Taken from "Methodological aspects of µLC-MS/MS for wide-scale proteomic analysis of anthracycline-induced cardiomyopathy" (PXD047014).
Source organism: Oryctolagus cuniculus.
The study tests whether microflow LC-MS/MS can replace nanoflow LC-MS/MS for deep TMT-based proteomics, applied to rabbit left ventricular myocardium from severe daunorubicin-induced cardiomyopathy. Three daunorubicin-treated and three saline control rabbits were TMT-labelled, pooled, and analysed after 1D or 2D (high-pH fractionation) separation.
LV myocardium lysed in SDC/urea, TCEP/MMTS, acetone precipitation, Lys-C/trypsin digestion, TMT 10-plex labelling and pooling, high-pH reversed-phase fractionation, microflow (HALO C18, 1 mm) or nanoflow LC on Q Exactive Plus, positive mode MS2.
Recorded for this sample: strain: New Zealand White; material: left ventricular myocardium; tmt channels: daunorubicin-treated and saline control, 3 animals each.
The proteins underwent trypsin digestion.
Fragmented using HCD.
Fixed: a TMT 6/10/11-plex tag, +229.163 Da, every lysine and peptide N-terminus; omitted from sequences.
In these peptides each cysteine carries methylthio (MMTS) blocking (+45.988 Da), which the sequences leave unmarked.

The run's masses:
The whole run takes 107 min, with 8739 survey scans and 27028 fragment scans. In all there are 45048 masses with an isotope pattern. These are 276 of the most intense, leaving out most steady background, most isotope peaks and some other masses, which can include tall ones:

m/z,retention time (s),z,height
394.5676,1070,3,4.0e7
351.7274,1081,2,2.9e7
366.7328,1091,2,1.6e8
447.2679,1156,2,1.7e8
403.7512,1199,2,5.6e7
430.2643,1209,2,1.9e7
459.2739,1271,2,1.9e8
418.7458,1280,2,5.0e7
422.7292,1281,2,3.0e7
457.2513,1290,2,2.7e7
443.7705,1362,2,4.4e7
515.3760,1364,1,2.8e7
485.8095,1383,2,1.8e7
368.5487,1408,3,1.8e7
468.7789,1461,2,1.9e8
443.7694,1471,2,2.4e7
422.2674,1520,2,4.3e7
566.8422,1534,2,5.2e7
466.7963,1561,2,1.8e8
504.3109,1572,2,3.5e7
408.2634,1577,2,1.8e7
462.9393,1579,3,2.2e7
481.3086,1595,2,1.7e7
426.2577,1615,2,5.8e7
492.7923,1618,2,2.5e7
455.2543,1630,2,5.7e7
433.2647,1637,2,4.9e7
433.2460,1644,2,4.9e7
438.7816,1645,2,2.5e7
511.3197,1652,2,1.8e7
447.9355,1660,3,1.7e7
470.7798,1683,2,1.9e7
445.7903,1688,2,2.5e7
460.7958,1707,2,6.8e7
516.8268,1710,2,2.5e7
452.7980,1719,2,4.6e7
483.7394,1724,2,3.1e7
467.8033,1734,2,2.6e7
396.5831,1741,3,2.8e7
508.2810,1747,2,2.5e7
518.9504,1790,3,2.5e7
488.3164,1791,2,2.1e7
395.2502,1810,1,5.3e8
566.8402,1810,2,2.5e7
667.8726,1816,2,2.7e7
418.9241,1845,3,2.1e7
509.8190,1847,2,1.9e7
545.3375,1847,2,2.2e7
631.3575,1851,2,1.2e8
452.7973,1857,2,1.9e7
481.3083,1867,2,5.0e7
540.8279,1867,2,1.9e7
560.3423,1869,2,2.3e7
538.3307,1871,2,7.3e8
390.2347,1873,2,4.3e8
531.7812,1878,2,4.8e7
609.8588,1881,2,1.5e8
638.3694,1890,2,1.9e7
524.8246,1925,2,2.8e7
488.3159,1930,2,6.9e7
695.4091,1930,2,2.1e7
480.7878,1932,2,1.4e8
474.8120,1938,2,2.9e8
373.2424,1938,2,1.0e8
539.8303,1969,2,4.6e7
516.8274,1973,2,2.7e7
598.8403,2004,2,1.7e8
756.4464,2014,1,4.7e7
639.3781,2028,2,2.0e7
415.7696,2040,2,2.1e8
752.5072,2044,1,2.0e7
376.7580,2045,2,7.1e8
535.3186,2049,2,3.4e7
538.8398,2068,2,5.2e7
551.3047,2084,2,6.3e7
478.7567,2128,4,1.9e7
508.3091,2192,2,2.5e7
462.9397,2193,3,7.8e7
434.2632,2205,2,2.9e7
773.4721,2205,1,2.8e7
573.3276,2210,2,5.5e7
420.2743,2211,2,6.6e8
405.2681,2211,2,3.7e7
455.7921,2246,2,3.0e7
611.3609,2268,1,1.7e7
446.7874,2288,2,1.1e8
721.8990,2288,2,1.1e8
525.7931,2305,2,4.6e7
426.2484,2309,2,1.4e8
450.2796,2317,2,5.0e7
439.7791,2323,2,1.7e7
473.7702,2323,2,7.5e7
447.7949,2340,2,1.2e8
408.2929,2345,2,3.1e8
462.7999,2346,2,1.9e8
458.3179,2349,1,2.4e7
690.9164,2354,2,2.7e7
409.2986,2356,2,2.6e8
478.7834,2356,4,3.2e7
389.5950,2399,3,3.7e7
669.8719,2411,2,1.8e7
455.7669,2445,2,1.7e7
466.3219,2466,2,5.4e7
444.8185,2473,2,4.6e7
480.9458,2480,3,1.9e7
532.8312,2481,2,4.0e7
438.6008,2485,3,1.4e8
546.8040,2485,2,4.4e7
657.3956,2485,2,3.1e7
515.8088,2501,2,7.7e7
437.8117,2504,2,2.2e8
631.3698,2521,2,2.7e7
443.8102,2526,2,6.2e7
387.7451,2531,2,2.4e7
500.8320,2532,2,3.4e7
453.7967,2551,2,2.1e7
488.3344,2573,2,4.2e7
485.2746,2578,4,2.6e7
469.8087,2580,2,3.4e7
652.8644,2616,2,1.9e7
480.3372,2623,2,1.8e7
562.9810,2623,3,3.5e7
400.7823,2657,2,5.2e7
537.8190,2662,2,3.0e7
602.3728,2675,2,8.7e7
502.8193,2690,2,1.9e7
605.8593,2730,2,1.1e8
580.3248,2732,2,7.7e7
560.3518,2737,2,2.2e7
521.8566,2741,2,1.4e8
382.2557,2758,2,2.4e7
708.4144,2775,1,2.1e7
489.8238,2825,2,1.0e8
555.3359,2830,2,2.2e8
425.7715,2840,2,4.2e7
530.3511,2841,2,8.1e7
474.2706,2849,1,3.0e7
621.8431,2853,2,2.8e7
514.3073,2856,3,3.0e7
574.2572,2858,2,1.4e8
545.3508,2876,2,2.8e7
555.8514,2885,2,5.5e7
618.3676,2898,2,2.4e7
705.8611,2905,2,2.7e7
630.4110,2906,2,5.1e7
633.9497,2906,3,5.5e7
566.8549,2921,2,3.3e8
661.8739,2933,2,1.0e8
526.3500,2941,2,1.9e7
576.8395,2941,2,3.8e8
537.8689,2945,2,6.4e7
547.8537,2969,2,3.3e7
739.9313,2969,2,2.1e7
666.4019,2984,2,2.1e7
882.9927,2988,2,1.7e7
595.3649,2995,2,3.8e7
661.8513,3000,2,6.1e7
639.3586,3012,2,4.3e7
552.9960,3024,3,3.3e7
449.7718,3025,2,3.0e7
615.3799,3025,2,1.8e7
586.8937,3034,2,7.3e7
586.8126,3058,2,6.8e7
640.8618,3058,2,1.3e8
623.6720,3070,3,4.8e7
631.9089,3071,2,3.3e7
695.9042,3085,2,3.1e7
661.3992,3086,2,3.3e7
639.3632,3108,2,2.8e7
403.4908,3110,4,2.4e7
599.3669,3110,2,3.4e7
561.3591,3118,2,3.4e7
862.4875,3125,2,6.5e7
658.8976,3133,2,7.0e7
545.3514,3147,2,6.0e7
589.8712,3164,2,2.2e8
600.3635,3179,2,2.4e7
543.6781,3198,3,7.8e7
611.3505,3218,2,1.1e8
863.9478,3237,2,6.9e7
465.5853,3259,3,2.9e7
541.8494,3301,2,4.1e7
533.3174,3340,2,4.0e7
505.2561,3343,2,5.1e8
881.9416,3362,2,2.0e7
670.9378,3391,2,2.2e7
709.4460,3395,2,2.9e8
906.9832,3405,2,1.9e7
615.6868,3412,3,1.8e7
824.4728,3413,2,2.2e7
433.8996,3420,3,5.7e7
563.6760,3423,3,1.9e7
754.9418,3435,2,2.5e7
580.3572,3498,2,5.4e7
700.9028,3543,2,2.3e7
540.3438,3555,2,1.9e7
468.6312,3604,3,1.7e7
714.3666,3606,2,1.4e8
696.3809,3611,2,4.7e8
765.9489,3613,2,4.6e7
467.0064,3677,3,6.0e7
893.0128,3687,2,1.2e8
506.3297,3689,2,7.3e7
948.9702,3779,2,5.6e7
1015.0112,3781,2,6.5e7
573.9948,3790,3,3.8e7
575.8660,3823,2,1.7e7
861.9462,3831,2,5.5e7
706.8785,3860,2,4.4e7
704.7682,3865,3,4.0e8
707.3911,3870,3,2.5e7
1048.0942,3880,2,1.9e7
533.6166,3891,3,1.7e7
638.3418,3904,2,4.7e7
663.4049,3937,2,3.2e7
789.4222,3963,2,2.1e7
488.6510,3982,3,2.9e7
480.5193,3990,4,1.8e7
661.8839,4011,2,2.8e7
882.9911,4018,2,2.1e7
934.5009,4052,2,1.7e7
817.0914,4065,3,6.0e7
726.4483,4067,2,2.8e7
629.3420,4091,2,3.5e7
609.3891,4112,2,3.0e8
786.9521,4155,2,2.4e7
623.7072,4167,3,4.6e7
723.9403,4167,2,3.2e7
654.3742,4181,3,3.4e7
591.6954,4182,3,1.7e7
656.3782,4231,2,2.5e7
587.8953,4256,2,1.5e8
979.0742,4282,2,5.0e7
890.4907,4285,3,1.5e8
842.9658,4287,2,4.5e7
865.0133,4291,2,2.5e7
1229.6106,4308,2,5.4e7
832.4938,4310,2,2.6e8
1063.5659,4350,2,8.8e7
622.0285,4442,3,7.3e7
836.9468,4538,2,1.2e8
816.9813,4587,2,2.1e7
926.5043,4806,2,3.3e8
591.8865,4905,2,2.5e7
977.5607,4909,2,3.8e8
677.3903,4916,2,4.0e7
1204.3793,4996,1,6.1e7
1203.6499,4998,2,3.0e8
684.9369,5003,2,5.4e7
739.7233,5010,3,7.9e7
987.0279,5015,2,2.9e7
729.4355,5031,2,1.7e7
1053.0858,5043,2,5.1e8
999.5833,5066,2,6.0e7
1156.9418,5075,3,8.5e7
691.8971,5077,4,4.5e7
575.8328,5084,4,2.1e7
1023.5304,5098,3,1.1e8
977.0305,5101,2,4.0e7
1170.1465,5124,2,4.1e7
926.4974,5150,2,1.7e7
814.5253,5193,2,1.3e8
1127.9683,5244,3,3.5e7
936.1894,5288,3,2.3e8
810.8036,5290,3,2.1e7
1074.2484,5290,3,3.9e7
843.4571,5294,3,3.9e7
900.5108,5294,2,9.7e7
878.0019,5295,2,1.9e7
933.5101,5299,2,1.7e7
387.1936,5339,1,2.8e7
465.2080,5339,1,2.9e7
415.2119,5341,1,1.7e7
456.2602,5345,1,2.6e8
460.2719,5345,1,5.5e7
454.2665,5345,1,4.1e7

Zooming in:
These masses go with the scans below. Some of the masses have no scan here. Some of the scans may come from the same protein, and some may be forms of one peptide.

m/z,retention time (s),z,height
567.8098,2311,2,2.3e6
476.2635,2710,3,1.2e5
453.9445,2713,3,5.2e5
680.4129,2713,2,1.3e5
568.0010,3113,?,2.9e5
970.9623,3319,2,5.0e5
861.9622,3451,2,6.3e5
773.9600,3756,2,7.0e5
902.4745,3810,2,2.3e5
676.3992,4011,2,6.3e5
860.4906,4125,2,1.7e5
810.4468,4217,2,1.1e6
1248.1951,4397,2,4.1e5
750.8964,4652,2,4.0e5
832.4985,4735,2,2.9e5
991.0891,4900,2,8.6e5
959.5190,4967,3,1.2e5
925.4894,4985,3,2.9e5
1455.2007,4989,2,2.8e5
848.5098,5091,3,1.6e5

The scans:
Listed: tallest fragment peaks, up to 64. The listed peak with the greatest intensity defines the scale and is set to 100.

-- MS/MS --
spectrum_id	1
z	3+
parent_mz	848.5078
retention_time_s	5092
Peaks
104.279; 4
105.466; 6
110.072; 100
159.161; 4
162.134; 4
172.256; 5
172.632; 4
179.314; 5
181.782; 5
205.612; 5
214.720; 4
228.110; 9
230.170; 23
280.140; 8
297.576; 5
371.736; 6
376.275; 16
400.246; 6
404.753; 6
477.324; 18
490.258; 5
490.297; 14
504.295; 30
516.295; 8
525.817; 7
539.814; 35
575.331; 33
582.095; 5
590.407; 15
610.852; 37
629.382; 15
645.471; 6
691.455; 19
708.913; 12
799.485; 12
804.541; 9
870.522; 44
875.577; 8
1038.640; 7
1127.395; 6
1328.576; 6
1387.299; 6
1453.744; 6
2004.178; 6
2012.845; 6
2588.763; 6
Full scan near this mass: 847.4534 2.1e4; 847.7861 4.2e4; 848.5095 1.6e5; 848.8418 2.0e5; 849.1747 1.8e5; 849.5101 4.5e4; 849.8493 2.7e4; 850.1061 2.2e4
Possible peptides:
1. ASAGLLGAHAAAITAYALTLTK: 0.99
Identified fragments: H immonium at 110.072, tag ion at 230.170, int(AHA) at 280.140, y1 at 376.275, y2 at 477.324, b9++ at 504.295, b4 at 516.295, b10++ at 539.814, b11++ at 575.331, y3 at 590.407, b12++ at 610.852, b5 at 629.382, y4 at 691.455, b14-H2O++ at 708.913, b7 at 799.485, y5 at 804.541, b8 at 870.522, y6 at 875.577, y7 at 1038.640

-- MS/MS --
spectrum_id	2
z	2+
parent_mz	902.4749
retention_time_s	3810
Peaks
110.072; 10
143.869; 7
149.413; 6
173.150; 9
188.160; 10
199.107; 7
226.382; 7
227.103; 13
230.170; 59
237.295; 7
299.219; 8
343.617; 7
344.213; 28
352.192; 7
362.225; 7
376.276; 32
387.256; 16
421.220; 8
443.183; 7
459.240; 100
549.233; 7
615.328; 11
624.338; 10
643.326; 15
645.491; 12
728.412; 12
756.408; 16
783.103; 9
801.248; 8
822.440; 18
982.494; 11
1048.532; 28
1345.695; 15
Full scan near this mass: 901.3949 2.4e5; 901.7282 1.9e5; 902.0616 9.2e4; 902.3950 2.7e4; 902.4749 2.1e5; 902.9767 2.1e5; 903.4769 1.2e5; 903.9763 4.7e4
Possible peptides:
1. NDPSLPEPTCVK: 0.99
Identified fragments: int(PT) at 199.107, int(PE) at 227.103, tag ion at 230.170, b1 at 344.213, y1 at 376.276, b2 at 459.240, a4 at 615.328, y3 at 624.338, b4 at 643.326, a5 at 728.412, b5 at 756.408, y5 at 822.440, b7 at 982.494, y7 at 1048.532, y10 at 1345.695

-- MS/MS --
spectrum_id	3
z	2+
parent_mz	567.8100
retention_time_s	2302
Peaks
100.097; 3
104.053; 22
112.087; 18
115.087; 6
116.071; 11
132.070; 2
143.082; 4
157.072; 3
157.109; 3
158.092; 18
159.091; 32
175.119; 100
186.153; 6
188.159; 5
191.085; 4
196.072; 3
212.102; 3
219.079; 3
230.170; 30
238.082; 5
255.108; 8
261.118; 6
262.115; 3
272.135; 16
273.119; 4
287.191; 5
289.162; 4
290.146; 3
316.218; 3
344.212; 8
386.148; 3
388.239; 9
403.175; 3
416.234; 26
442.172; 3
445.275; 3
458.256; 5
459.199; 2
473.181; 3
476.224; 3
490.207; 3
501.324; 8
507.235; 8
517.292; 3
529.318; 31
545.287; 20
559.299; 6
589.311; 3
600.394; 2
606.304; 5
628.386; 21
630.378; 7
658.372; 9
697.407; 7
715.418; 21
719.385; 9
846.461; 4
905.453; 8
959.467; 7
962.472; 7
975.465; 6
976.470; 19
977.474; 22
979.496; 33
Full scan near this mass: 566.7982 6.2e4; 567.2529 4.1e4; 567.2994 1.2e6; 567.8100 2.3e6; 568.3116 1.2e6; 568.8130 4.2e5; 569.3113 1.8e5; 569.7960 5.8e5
Possible peptides:
1. GEIVSMNR: 0.99
Identified fragments: M immonium at 104.053, R-NH3 immonium at 112.087, y1-H2O at 157.109, y1-NH3 at 158.092, y1 at 175.119, int(SM-CO) at 191.085, int(SM) at 219.079, tag ion at 230.170, y2-NH3 at 272.135, b1 at 287.191, y2 at 289.162, a2 at 388.239, y3-NH3 at 403.175, b2 at 416.234, y4-NH3 at 490.207, a3 at 501.324, y4 at 507.235, b3 at 529.318, parent-NH3++ at 559.299, a4 at 600.394, y5 at 606.304, b4 at 628.386, b5-H2O at 697.407, b5 at 715.418, y6 at 719.385, b6 at 846.461

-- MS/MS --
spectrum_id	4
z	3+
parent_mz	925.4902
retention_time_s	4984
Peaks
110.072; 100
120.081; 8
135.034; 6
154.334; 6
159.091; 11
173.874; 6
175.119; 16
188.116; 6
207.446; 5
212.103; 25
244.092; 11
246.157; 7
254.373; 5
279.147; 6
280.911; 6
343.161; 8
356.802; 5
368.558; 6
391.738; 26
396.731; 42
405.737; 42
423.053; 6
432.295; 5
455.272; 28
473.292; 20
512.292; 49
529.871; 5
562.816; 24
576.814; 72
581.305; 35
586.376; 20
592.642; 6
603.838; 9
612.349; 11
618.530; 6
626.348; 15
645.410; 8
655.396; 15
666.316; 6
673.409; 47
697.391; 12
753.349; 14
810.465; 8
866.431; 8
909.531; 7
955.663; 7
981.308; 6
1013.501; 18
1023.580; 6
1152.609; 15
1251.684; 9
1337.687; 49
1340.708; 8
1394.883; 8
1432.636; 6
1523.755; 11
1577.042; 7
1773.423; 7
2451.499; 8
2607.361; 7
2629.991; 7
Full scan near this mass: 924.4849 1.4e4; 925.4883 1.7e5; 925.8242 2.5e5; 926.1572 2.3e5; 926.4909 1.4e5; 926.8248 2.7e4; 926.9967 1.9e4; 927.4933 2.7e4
Possible peptides:
1. AATLSHVNEVWPNLFLGDAYTAR: 0.99
Identified fragments: H immonium at 110.072, F immonium at 120.081, W immonium at 159.091, y1 at 175.119, int(PN) at 212.103, int(NE) at 244.092, y2 at 246.157, int(VNE) at 343.161, b6-H2O++ at 396.731, b6++ at 405.737, b7++ at 455.272, b3 at 473.292, b8++ at 512.292, b9++ at 576.814, y5 at 581.305, b4 at 586.376, b10++ at 626.348, a5 at 645.410, b5-H2O at 655.396, b5 at 673.409, y7 at 753.349, b6 at 810.465, y8 at 866.431, b7 at 909.531, y9 at 1013.501, b8 at 1023.580, b9 at 1152.609, b10 at 1251.684, y12 at 1337.687, y13 at 1523.755

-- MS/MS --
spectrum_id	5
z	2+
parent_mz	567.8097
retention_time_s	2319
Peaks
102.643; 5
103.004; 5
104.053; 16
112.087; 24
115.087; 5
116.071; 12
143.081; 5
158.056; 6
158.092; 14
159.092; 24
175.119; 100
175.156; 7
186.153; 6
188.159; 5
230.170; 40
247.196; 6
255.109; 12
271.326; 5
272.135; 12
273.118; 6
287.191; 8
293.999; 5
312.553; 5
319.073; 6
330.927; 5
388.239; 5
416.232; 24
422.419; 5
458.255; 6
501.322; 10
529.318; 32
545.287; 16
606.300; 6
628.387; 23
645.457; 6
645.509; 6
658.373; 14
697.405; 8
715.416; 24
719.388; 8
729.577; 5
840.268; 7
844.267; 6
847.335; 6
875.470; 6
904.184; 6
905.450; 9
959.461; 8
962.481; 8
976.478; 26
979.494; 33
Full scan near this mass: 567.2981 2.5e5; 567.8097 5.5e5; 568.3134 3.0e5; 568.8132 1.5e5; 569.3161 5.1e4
Same precursor as scan 3 and at about the same time. Recurring here: that scan's b1, b2, b3, b4, b5, y1, y5 and y6.
Possible peptides:
1. GEIVSMNR: 0.98
Identified fragments: M immonium at 104.053, R-NH3 immonium at 112.087, y1-NH3 at 158.092, y1 at 175.119, tag ion at 230.170, y2-NH3 at 272.135, b1 at 287.191, a2 at 388.239, b2 at 416.232, a3 at 501.322, b3 at 529.318, y5 at 606.300, b4 at 628.387, b5-H2O at 697.405, b5 at 715.416, y6 at 719.388

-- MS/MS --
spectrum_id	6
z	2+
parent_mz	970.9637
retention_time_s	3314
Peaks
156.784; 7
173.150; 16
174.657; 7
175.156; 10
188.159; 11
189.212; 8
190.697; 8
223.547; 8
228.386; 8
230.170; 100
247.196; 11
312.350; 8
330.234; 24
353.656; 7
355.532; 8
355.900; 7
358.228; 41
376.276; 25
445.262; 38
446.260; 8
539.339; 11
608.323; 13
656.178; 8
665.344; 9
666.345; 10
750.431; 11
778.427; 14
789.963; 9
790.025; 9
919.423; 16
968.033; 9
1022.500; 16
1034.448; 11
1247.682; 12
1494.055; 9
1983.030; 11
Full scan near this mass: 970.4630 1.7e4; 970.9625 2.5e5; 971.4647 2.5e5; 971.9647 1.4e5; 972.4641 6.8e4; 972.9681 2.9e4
Possible peptides:
1. QSYGLEDGSCSYK: 0.99
Identified fragments: tag ion at 230.170, a1 at 330.234, b1 at 358.228, y1 at 376.276, b2 at 445.262, y2 at 539.339, b3 at 608.323, b4 at 665.344, a5 at 750.431, b5 at 778.427, y6 at 919.423, b7 at 1022.500, y7 at 1034.448

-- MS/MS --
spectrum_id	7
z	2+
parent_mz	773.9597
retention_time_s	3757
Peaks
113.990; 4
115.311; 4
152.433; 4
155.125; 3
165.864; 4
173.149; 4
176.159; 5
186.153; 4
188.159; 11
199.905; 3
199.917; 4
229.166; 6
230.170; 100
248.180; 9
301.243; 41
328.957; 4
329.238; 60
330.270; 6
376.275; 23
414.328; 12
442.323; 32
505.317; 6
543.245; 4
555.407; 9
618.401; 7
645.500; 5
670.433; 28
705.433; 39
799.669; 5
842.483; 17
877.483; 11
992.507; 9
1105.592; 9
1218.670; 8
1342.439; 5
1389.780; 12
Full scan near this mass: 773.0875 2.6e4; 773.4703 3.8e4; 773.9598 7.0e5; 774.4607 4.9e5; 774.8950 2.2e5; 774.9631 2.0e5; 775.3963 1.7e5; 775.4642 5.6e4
Possible peptides:
1. VILDGN[+0.9840]SLEK: 0.99
Identified fragments: tag ion at 230.170, a1 at 301.243, b1 at 329.238, y1 at 376.275, a2 at 414.328, b2 at 442.323, y2 at 505.317, b3 at 555.407, y3 at 618.401, b4 at 670.433, y4 at 705.433, b6 at 842.483, y6 at 877.483, y7 at 992.507, y8 at 1105.592, y9 at 1218.670

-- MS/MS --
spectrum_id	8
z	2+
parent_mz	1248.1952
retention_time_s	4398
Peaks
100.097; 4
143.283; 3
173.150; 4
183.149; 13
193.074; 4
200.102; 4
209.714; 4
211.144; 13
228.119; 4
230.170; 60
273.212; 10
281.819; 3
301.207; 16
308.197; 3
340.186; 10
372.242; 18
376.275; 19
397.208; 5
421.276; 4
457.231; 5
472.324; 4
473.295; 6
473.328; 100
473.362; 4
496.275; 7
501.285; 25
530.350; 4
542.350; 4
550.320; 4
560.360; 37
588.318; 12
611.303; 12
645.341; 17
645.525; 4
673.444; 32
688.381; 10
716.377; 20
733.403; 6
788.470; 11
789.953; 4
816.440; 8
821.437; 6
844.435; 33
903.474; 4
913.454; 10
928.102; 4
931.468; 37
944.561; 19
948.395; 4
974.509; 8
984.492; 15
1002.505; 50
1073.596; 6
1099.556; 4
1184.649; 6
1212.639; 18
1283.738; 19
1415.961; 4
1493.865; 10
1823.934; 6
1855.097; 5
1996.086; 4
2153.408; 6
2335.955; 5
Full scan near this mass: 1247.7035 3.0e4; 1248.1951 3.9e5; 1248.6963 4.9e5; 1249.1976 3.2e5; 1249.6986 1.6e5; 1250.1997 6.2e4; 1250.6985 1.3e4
Possible peptides:
1. AAESGAQSAPLPLEGVDISPK: 0.99
Identified fragments: int(PL-CO) at 183.149, int(AQ) at 200.102, int(PL) at 211.144, tag ion at 230.170, a1 at 273.212, b1 at 301.207, int(PLP) at 308.197, int(PLE) at 340.186, b2 at 372.242, y1 at 376.275, int(PLEG) at 397.208, a3 at 473.295, y2 at 473.328, int(PLEGV) at 496.275, b3 at 501.285, y3-H2O at 542.350, int(PLPLE) at 550.320, y3 at 560.360, b4 at 588.318, int(PLEGVD) at 611.303, b5 at 645.341, y4 at 673.444, a6 at 688.381, b6 at 716.377, y5 at 788.470, a7 at 816.440, b7 at 844.435, a8 at 903.474, b8-H2O at 913.454, b8 at 931.468, y7 at 944.561, a9 at 974.509, b9-H2O at 984.492, b9 at 1002.505, y8 at 1073.596, b10 at 1099.556, a11 at 1184.649, b11 at 1212.639, y10 at 1283.738, y12 at 1493.865

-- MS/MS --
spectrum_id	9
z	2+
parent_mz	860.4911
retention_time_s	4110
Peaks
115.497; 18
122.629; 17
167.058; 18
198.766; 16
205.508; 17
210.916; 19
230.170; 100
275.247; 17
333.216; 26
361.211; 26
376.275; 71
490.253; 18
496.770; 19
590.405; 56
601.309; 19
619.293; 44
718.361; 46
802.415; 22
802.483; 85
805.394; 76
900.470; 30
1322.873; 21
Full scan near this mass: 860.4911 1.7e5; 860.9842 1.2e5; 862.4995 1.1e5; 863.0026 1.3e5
Possible peptides:
1. MEEVSLPDTIK: 0.90
Identified fragments: tag ion at 230.170, a1 at 333.216, b1 at 361.211, y1 at 376.275, b2 at 490.253, y3 at 590.405, b3 at 619.293, b4 at 718.361, y5 at 802.483, b5 at 805.394, b6-H2O at 900.470

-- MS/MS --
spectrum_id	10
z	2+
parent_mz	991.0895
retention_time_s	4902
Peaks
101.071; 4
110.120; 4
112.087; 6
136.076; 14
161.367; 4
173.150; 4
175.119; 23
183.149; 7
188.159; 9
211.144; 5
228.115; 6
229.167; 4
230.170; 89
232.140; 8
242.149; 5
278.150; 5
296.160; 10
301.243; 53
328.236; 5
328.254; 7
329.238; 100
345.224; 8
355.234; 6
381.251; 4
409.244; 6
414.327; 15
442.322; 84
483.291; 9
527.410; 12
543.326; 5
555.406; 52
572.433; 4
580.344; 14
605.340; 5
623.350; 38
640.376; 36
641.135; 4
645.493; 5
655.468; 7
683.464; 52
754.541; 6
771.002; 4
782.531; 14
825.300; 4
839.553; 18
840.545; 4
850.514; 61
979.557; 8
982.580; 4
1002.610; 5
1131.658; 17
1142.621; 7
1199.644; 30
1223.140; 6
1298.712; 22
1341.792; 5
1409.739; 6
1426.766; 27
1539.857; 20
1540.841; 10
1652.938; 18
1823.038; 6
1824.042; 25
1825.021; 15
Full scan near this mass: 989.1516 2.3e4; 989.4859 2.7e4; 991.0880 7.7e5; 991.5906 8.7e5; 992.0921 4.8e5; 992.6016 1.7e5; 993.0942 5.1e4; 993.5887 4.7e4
Possible peptides:
1. VLIQVGYEPLPPTIGR: 0.99
Identified fragments: Q immonium at 101.071, R-NH3 immonium at 112.087, Y immonium at 136.076, y1 at 175.119, int(PL-CO) at 183.149, int(PL) at 211.144, tag ion at 230.170, y2 at 232.140, int(IQ) at 242.149, int(PPT-H2O) at 278.150, int(PPT) at 296.160, a1 at 301.243, b1 at 329.238, y3 at 345.224, int(LIQ) at 355.234, int(LPPT) at 409.244, a2 at 414.327, b2 at 442.322, a3 at 527.410, y5 at 543.326, b3 at 555.406, y6-NH3 at 623.350, y6 at 640.376, a4 at 655.468, b4 at 683.464, a5 at 754.541, b5 at 782.531, b6 at 839.553, y8 at 850.514, y9 at 979.557, parent-NH3++ at 982.580, b7 at 1002.610, b8 at 1131.658, y10 at 1142.621, y11 at 1199.644, y12 at 1298.712, b10 at 1341.792, y13-NH3 at 1409.739, y13 at 1426.766, y14 at 1539.857, y15 at 1652.938

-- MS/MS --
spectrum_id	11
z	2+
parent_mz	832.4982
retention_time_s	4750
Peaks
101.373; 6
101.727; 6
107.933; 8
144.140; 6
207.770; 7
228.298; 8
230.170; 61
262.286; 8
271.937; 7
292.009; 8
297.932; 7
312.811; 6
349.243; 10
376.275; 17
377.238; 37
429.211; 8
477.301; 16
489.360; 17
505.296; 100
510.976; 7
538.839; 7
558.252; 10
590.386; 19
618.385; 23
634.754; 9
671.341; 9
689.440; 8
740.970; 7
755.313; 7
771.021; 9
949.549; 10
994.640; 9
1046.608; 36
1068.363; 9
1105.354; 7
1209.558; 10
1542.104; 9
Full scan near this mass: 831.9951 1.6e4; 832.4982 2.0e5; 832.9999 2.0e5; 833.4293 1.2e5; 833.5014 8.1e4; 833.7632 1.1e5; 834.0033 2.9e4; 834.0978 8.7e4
Possible peptides:
1. FQIPPYAELK: 0.99
Identified fragments: tag ion at 230.170, a1 at 349.243, y1 at 376.275, b1 at 377.238, int(PPYA) at 429.211, a2 at 477.301, y2 at 489.360, b2 at 505.296, int(PPYAE) at 558.252, a3 at 590.386, b3 at 618.385, int(PPYAEL) at 671.341, y4 at 689.440, y6 at 949.549

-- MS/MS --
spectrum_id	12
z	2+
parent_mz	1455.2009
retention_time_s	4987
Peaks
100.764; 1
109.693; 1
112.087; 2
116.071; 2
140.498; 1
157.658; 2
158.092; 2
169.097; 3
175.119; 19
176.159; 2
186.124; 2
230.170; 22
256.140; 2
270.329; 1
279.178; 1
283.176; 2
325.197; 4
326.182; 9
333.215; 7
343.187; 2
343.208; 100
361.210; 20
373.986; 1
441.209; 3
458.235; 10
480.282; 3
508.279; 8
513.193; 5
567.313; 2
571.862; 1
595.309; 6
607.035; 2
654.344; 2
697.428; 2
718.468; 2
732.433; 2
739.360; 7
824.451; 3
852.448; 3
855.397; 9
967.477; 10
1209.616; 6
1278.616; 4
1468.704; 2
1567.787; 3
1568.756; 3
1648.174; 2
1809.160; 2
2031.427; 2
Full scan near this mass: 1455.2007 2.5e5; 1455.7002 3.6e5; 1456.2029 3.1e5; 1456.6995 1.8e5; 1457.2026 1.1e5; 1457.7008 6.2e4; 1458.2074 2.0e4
Possible peptides:
1. MFSSGIDLM[+15.9949]DVGSDLLQPQGDDPAR: 0.99
Identified fragments: R-NH3 immonium at 112.087, y1-NH3 at 158.092, int(PA) at 169.097, y1 at 175.119, tag ion at 230.170, y3-H2O at 325.197, y3-NH3 at 326.182, a1 at 333.215, y3 at 343.208, b1 at 361.210, y4-NH3 at 441.209, y4 at 458.235, a2 at 480.282, b2 at 508.279, int(PQGDD) at 513.193, a3 at 567.313, b3 at 595.309, b5 at 739.360, a6 at 824.451, b6 at 852.448, y8 at 855.397, b7 at 967.477, y11 at 1209.616, b10-CH4SO at 1278.616, y14 at 1468.704, y15 at 1567.787

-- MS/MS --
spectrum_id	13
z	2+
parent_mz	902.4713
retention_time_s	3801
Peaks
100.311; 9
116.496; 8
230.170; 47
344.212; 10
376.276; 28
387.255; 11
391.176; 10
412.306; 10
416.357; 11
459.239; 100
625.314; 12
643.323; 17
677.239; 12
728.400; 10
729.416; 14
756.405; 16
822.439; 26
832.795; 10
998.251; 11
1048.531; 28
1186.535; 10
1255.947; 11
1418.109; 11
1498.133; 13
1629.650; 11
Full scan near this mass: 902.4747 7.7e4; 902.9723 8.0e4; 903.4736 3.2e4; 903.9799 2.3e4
The same precursor as scan 2 and at about the same time. Shared peaks include that scan's b1, b2, b4, b5, y1, y5 and y7.
Possible peptides:
1. NDPSLPEPTCVK: 0.99
Identified fragments: tag ion at 230.170, b1 at 344.212, y1 at 376.276, b2 at 459.239, b4-H2O at 625.314, b4 at 643.323, b5 at 756.405, y5 at 822.439, y7 at 1048.531

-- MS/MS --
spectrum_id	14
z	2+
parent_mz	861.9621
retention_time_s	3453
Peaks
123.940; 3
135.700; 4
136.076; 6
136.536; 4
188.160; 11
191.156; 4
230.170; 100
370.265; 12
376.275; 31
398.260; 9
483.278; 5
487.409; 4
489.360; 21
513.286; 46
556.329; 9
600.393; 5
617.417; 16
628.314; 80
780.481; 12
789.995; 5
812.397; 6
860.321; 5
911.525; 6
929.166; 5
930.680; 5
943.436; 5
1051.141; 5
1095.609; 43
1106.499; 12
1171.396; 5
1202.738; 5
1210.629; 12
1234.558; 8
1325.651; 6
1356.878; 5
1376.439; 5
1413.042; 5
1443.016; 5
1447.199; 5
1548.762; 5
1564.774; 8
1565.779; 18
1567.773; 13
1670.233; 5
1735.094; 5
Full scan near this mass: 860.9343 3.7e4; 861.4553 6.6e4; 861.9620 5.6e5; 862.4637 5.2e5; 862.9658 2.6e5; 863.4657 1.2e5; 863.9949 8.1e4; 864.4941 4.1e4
Possible peptides:
1. PADDPSMYQLK: 0.99
Identified fragments: Y immonium at 136.076, tag ion at 230.170, a2 at 370.265, y1 at 376.275, b2 at 398.260, y2 at 489.360, b3 at 513.286, y3-NH3 at 600.393, y3 at 617.417, b4 at 628.314, y4 at 780.481, b6 at 812.397, y5 at 911.525, b7 at 943.436, y7 at 1095.609, b8 at 1106.499, y8 at 1210.629, b9 at 1234.558, y9 at 1325.651

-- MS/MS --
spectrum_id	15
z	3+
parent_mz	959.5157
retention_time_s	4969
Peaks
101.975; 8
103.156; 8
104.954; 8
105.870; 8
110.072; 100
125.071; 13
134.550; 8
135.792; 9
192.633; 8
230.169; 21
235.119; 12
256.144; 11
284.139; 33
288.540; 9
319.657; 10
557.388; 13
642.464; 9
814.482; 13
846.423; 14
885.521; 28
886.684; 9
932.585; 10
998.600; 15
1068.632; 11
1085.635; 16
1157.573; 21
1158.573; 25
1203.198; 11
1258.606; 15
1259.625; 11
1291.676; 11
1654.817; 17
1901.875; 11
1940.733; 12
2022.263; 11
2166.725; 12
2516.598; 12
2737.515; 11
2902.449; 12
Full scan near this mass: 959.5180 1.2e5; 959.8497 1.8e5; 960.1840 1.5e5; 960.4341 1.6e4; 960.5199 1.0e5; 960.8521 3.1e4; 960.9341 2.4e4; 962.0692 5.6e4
Possible peptides:
1. LTIQEALSHPWITPVDNQQAMVR: 0.90
Identified fragments: H immonium at 110.072, tag ion at 230.169, int(HP) at 235.119, int(PW-CO) at 256.144, int(PW) at 284.139, b3 at 557.388, b5 at 814.482, y7 at 846.423, b6 at 885.521, b7 at 998.600, b8 at 1085.635, y10 at 1157.573, y10 13C at 1158.573, y11 at 1258.606, y14 at 1654.817

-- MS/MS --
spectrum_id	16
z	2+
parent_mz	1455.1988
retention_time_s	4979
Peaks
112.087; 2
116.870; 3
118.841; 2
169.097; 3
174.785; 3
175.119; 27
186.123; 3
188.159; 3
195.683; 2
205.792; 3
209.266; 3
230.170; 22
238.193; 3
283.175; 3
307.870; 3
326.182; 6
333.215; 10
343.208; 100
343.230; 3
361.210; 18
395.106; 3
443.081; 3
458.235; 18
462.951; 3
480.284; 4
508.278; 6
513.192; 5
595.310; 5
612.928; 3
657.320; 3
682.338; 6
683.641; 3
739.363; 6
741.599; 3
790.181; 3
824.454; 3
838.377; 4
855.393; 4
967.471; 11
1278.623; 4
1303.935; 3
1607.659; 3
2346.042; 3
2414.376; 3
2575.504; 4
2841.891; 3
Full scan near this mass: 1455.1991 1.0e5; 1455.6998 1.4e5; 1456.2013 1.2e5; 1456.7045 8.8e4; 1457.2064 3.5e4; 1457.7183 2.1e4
Same precursor as scan 12 and at about the same time. Shared peaks include that scan's b2, b3, b5, b7, y1, y3, y4 and y8.
Possible peptides:
1. MFSSGIDLM[+15.9949]DVGSDLLQPQGDDPAR: 0.90
Identified fragments: R-NH3 immonium at 112.087, int(PA) at 169.097, y1 at 175.119, tag ion at 230.170, y3-NH3 at 326.182, a1 at 333.215, y3 at 343.208, b1 at 361.210, y4 at 458.235, a2 at 480.284, b2 at 508.278, int(PQGDD) at 513.192, b3 at 595.310, b4 at 682.338, b5 at 739.363, y8 at 855.393, b7 at 967.471, b10-CH4SO at 1278.623

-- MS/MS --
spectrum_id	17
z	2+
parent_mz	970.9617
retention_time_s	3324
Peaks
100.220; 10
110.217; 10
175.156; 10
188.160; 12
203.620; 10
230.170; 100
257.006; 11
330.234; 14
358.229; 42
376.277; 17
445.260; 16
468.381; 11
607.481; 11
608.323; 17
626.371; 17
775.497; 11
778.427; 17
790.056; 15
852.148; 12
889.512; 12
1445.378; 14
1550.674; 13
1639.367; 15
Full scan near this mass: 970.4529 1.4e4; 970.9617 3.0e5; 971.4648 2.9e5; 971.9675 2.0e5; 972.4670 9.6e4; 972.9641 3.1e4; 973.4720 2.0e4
The same precursor as scan 6 and at about the same time. Recurring here: scan 6's b1, b2, b3, b5 and y1.
Possible peptides:
1. QSYGLEDGSCSYK: 0.99
Identified fragments: tag ion at 230.170, a1 at 330.234, b1 at 358.229, y1 at 376.277, b2 at 445.260, b3 at 608.323, y3 at 626.371, b5 at 778.427

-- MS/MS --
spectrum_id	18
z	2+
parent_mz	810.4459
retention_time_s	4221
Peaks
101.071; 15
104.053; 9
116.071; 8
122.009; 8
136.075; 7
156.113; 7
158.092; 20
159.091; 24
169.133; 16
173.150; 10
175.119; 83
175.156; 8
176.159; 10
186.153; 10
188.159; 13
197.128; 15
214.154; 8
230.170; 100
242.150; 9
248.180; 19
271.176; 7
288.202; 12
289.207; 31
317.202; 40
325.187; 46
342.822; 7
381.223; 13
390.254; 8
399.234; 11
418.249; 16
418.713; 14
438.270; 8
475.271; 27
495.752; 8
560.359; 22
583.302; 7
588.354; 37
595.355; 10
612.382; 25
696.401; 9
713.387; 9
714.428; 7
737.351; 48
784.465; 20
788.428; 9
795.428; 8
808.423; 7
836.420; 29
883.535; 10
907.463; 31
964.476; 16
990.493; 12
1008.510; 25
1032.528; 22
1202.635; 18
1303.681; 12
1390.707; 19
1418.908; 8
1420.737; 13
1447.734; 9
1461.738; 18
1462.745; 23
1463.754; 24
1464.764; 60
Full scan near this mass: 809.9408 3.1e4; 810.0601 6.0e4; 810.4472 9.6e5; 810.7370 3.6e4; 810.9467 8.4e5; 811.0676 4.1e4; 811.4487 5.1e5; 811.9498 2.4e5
Possible peptides:
1. STGLCVATPVQLR: 0.99
Identified fragments: Q immonium at 101.071, y1-NH3 at 158.092, int(PV-CO) at 169.133, y1 at 175.119, int(PV) at 197.128, int(QL-CO) at 214.154, tag ion at 230.170, int(QL) at 242.150, y2-NH3 at 271.176, y2 at 288.202, a1 at 289.207, b1 at 317.202, int(PVQ) at 325.187, a2 at 390.254, y3-NH3 at 399.234, b2 at 418.249, int(PVQL) at 438.270, b3 at 475.271, a4 at 560.359, b4 at 588.354, y5-NH3 at 595.355, y5 at 612.382, y6-NH3 at 696.401, b5 at 737.351, y7 at 784.465, a6 at 808.423, b6 at 836.420, y8 at 883.535, b7 at 907.463, b8-H2O at 990.493, b8 at 1008.510, y9 at 1032.528, y11 at 1202.635, y12 at 1303.681

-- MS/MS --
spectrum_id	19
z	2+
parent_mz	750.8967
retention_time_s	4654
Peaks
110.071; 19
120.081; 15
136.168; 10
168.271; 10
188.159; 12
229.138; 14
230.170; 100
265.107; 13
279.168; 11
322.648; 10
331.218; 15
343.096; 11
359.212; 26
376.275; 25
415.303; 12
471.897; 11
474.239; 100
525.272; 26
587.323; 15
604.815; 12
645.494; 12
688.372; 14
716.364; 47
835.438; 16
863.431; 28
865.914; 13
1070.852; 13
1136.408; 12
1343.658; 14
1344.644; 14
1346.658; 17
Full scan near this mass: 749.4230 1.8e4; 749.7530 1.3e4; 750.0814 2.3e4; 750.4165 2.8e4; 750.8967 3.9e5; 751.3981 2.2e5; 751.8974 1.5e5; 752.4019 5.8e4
Possible peptides:
1. EDIEFICK: 0.99
Identified fragments: F immonium at 120.081, tag ion at 230.170, a1 at 331.218, b1 at 359.212, y1 at 376.275, b2 at 474.239, y2 at 525.272, b3 at 587.323, a4 at 688.372, b4 at 716.364, a5 at 835.438, b5 at 863.431

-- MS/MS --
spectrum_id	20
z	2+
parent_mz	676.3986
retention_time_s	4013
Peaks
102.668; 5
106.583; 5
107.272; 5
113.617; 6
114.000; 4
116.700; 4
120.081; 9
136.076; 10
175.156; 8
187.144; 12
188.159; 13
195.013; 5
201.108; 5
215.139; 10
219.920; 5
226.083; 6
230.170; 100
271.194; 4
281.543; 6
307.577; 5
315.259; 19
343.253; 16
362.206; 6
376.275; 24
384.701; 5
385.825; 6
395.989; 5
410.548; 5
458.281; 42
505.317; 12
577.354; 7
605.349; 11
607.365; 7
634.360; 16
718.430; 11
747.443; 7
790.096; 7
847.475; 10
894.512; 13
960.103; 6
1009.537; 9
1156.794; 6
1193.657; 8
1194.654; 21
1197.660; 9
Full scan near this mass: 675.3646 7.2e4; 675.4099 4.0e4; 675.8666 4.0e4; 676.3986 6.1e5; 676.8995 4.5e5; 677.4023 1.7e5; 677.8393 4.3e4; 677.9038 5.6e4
Possible peptides:
1. IDFIEEK: 0.95
2. IDFLEEK: 0.05
I/L variants: identical fragment masses.
Identified fragments under the best match: F immonium at 120.081, tag ion at 230.170, a1 at 315.259, b1 at 343.253, y1 at 376.275, b2 at 458.281, y2 at 505.317, a3 at 577.354, b3 at 605.349, y3 at 634.360, b4 at 718.430, y4 at 747.443, b5 at 847.475, y5 at 894.512, y6 at 1009.537

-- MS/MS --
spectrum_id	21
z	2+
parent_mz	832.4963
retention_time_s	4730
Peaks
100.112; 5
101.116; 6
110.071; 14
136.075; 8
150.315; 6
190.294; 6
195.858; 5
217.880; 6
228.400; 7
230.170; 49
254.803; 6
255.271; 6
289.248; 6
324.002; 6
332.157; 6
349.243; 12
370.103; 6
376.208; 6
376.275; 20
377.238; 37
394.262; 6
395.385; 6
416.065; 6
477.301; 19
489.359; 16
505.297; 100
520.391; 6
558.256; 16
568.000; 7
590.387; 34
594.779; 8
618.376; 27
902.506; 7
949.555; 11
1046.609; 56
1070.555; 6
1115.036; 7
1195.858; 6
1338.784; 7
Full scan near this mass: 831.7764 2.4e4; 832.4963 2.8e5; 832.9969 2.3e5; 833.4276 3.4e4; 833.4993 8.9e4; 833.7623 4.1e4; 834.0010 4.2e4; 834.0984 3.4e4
Same precursor as scan 11 and at about the same time. Shared peaks include that scan's b1, b2, b3, y1, y2 and y6.
Possible peptides:
1. FQIPPYAELK: 0.98
Identified fragments: Y immonium at 136.075, tag ion at 230.170, a1 at 349.243, y1 at 376.275, b1 at 377.238, a2 at 477.301, y2 at 489.359, b2 at 505.297, int(PPYAE) at 558.256, a3 at 590.387, b3 at 618.376, y6 at 949.555, y7 at 1046.609

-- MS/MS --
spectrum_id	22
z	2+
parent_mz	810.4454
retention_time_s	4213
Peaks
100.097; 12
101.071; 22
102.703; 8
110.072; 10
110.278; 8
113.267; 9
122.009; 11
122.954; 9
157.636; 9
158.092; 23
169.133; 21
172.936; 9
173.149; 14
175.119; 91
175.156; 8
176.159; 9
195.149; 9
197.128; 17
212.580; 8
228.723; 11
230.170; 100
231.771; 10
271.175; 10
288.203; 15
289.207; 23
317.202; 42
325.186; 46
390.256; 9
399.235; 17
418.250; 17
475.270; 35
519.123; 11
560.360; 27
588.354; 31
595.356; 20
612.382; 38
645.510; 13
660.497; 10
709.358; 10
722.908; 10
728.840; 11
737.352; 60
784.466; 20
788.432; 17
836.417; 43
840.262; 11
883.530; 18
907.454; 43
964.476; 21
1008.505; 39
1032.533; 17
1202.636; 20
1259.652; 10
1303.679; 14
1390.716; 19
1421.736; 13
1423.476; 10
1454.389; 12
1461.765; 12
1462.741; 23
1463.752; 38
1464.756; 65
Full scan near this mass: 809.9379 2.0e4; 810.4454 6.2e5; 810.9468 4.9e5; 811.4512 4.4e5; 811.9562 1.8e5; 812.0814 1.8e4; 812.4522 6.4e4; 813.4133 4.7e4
Same precursor as scan 18 and at about the same time. The peaks in common include that scan's y1, y2, y5, y7, y8, y9, y11 and y12.
Possible peptides:
1. STGLCVATPVQLR: 0.99
Identified fragments: Q immonium at 101.071, y1-NH3 at 158.092, int(PV-CO) at 169.133, y1 at 175.119, int(PV) at 197.128, tag ion at 230.170, y2-NH3 at 271.175, y2 at 288.203, a1 at 289.207, b1 at 317.202, int(PVQ) at 325.186, a2 at 390.256, y3-NH3 at 399.235, b2 at 418.250, b3 at 475.270, a4 at 560.360, b4 at 588.354, y5-NH3 at 595.356, y5 at 612.382, a5 at 709.358, b5 at 737.352, y7 at 784.466, b6 at 836.417, y8 at 883.530, b7 at 907.454, b8 at 1008.505, y9 at 1032.533, y11 at 1202.636, y12 at 1303.679

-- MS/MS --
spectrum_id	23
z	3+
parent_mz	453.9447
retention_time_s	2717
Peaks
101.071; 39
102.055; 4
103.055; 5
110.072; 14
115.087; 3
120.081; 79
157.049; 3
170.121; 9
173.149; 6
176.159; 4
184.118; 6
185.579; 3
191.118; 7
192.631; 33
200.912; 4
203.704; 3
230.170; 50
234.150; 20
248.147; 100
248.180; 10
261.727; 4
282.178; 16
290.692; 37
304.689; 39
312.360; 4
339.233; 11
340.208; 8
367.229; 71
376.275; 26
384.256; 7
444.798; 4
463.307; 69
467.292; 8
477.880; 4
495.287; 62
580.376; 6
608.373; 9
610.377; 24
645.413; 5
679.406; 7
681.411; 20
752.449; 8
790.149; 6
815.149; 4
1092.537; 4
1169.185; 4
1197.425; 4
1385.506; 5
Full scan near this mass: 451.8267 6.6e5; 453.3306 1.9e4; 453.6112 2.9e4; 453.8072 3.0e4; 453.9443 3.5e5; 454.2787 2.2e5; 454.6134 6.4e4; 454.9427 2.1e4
Possible peptides:
1. HQLAAFSK: 0.99
Identified fragments: Q immonium at 101.071, H immonium at 110.072, F immonium at 120.081, b1++ at 184.118, tag ion at 230.170, b2++ at 248.147, b3++ at 304.689, a1 at 339.233, b4++ at 340.208, b1 at 367.229, y1 at 376.275, y2 at 463.307, a2 at 467.292, b2 at 495.287, a3 at 580.376, b3 at 608.373, y3 at 610.377, b4 at 679.406, y4 at 681.411, y5 at 752.449

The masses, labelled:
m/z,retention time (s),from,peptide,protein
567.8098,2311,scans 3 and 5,GEIVSMNR,Uncharacterized protein (G1SS91)
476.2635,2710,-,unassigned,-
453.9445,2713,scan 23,HQLAAFSK,TLN2
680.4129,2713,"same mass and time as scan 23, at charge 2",HQLAAFSK,TLN2
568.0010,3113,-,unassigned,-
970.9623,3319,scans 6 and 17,QSYGLEDGSCSYK,HNRNPL
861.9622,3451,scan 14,PADDPSMYQLK,TLN2
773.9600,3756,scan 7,VILDGN[+0.9840]SLEK,PTGR2
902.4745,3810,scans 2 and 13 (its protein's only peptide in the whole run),NDPSLPEPTCVK,NARS1 (rests on one peptide)
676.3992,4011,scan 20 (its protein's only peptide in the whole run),IDFIEEK,MRPL39 (rests on one peptide)
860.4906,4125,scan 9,MEEVSLPDTIK,PTGR2
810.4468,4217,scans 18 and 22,STGLCVATPVQLR,Uncharacterized protein (G1SS91)
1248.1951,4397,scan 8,AAESGAQSAPLPLEGVDISPK,FKBP4
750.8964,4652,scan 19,EDIEFICK,CCT4
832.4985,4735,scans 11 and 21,FQIPPYAELK,FKBP4
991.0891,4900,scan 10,VLIQVGYEPLPPTIGR,MTCH2
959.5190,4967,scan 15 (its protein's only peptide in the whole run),LTIQEALSHPWITPVDNQQAMVR,DAPK2 (rests on one peptide)
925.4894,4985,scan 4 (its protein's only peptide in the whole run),AATLSHVNEVWPNLFLGDAYTAR,DUSP13B (rests on one peptide)
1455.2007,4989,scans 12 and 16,MFSSGIDLM[+15.9949]DVGSDLLQPQGDDPAR,HNRNPL
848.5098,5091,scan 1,ASAGLLGAHAAAITAYALTLTK,Uncharacterized protein (G1SS91)

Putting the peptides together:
- Scans 1, 3, 5, 18 and 22: 3 peptides of Uncharacterized protein (LOC127488891, G1SS91). These scans cover residues 513-520, 815-827 and 1182-1203 of its 1743 residues.
- Scans 6, 12, 16 and 17: 2 peptides of Heterogeneous nuclear ribonucleoprotein L (HNRNPL, G1U3I5). These scans cover residues 460-472 and 663-687 of its 763 residues.
- Scans 7 and 9: 2 peptides of Prostaglandin reductase 2 (PTGR2, G1SRP8). These scans cover residues 25-35 and 107-116 of its 351 residues.
- Scans 8, 11 and 21: 2 peptides of Peptidyl-prolyl cis-trans isomerase FKBP4 (FKBP4, P27124). These scans cover residues 8-28 and 235-244 of its 458 residues.
- Scans 14 and 23: 2 peptides of Talin 2 (TLN2, G1T4P7). These scans cover residues 2100-2110 and 2262-2269 of its 2536 residues.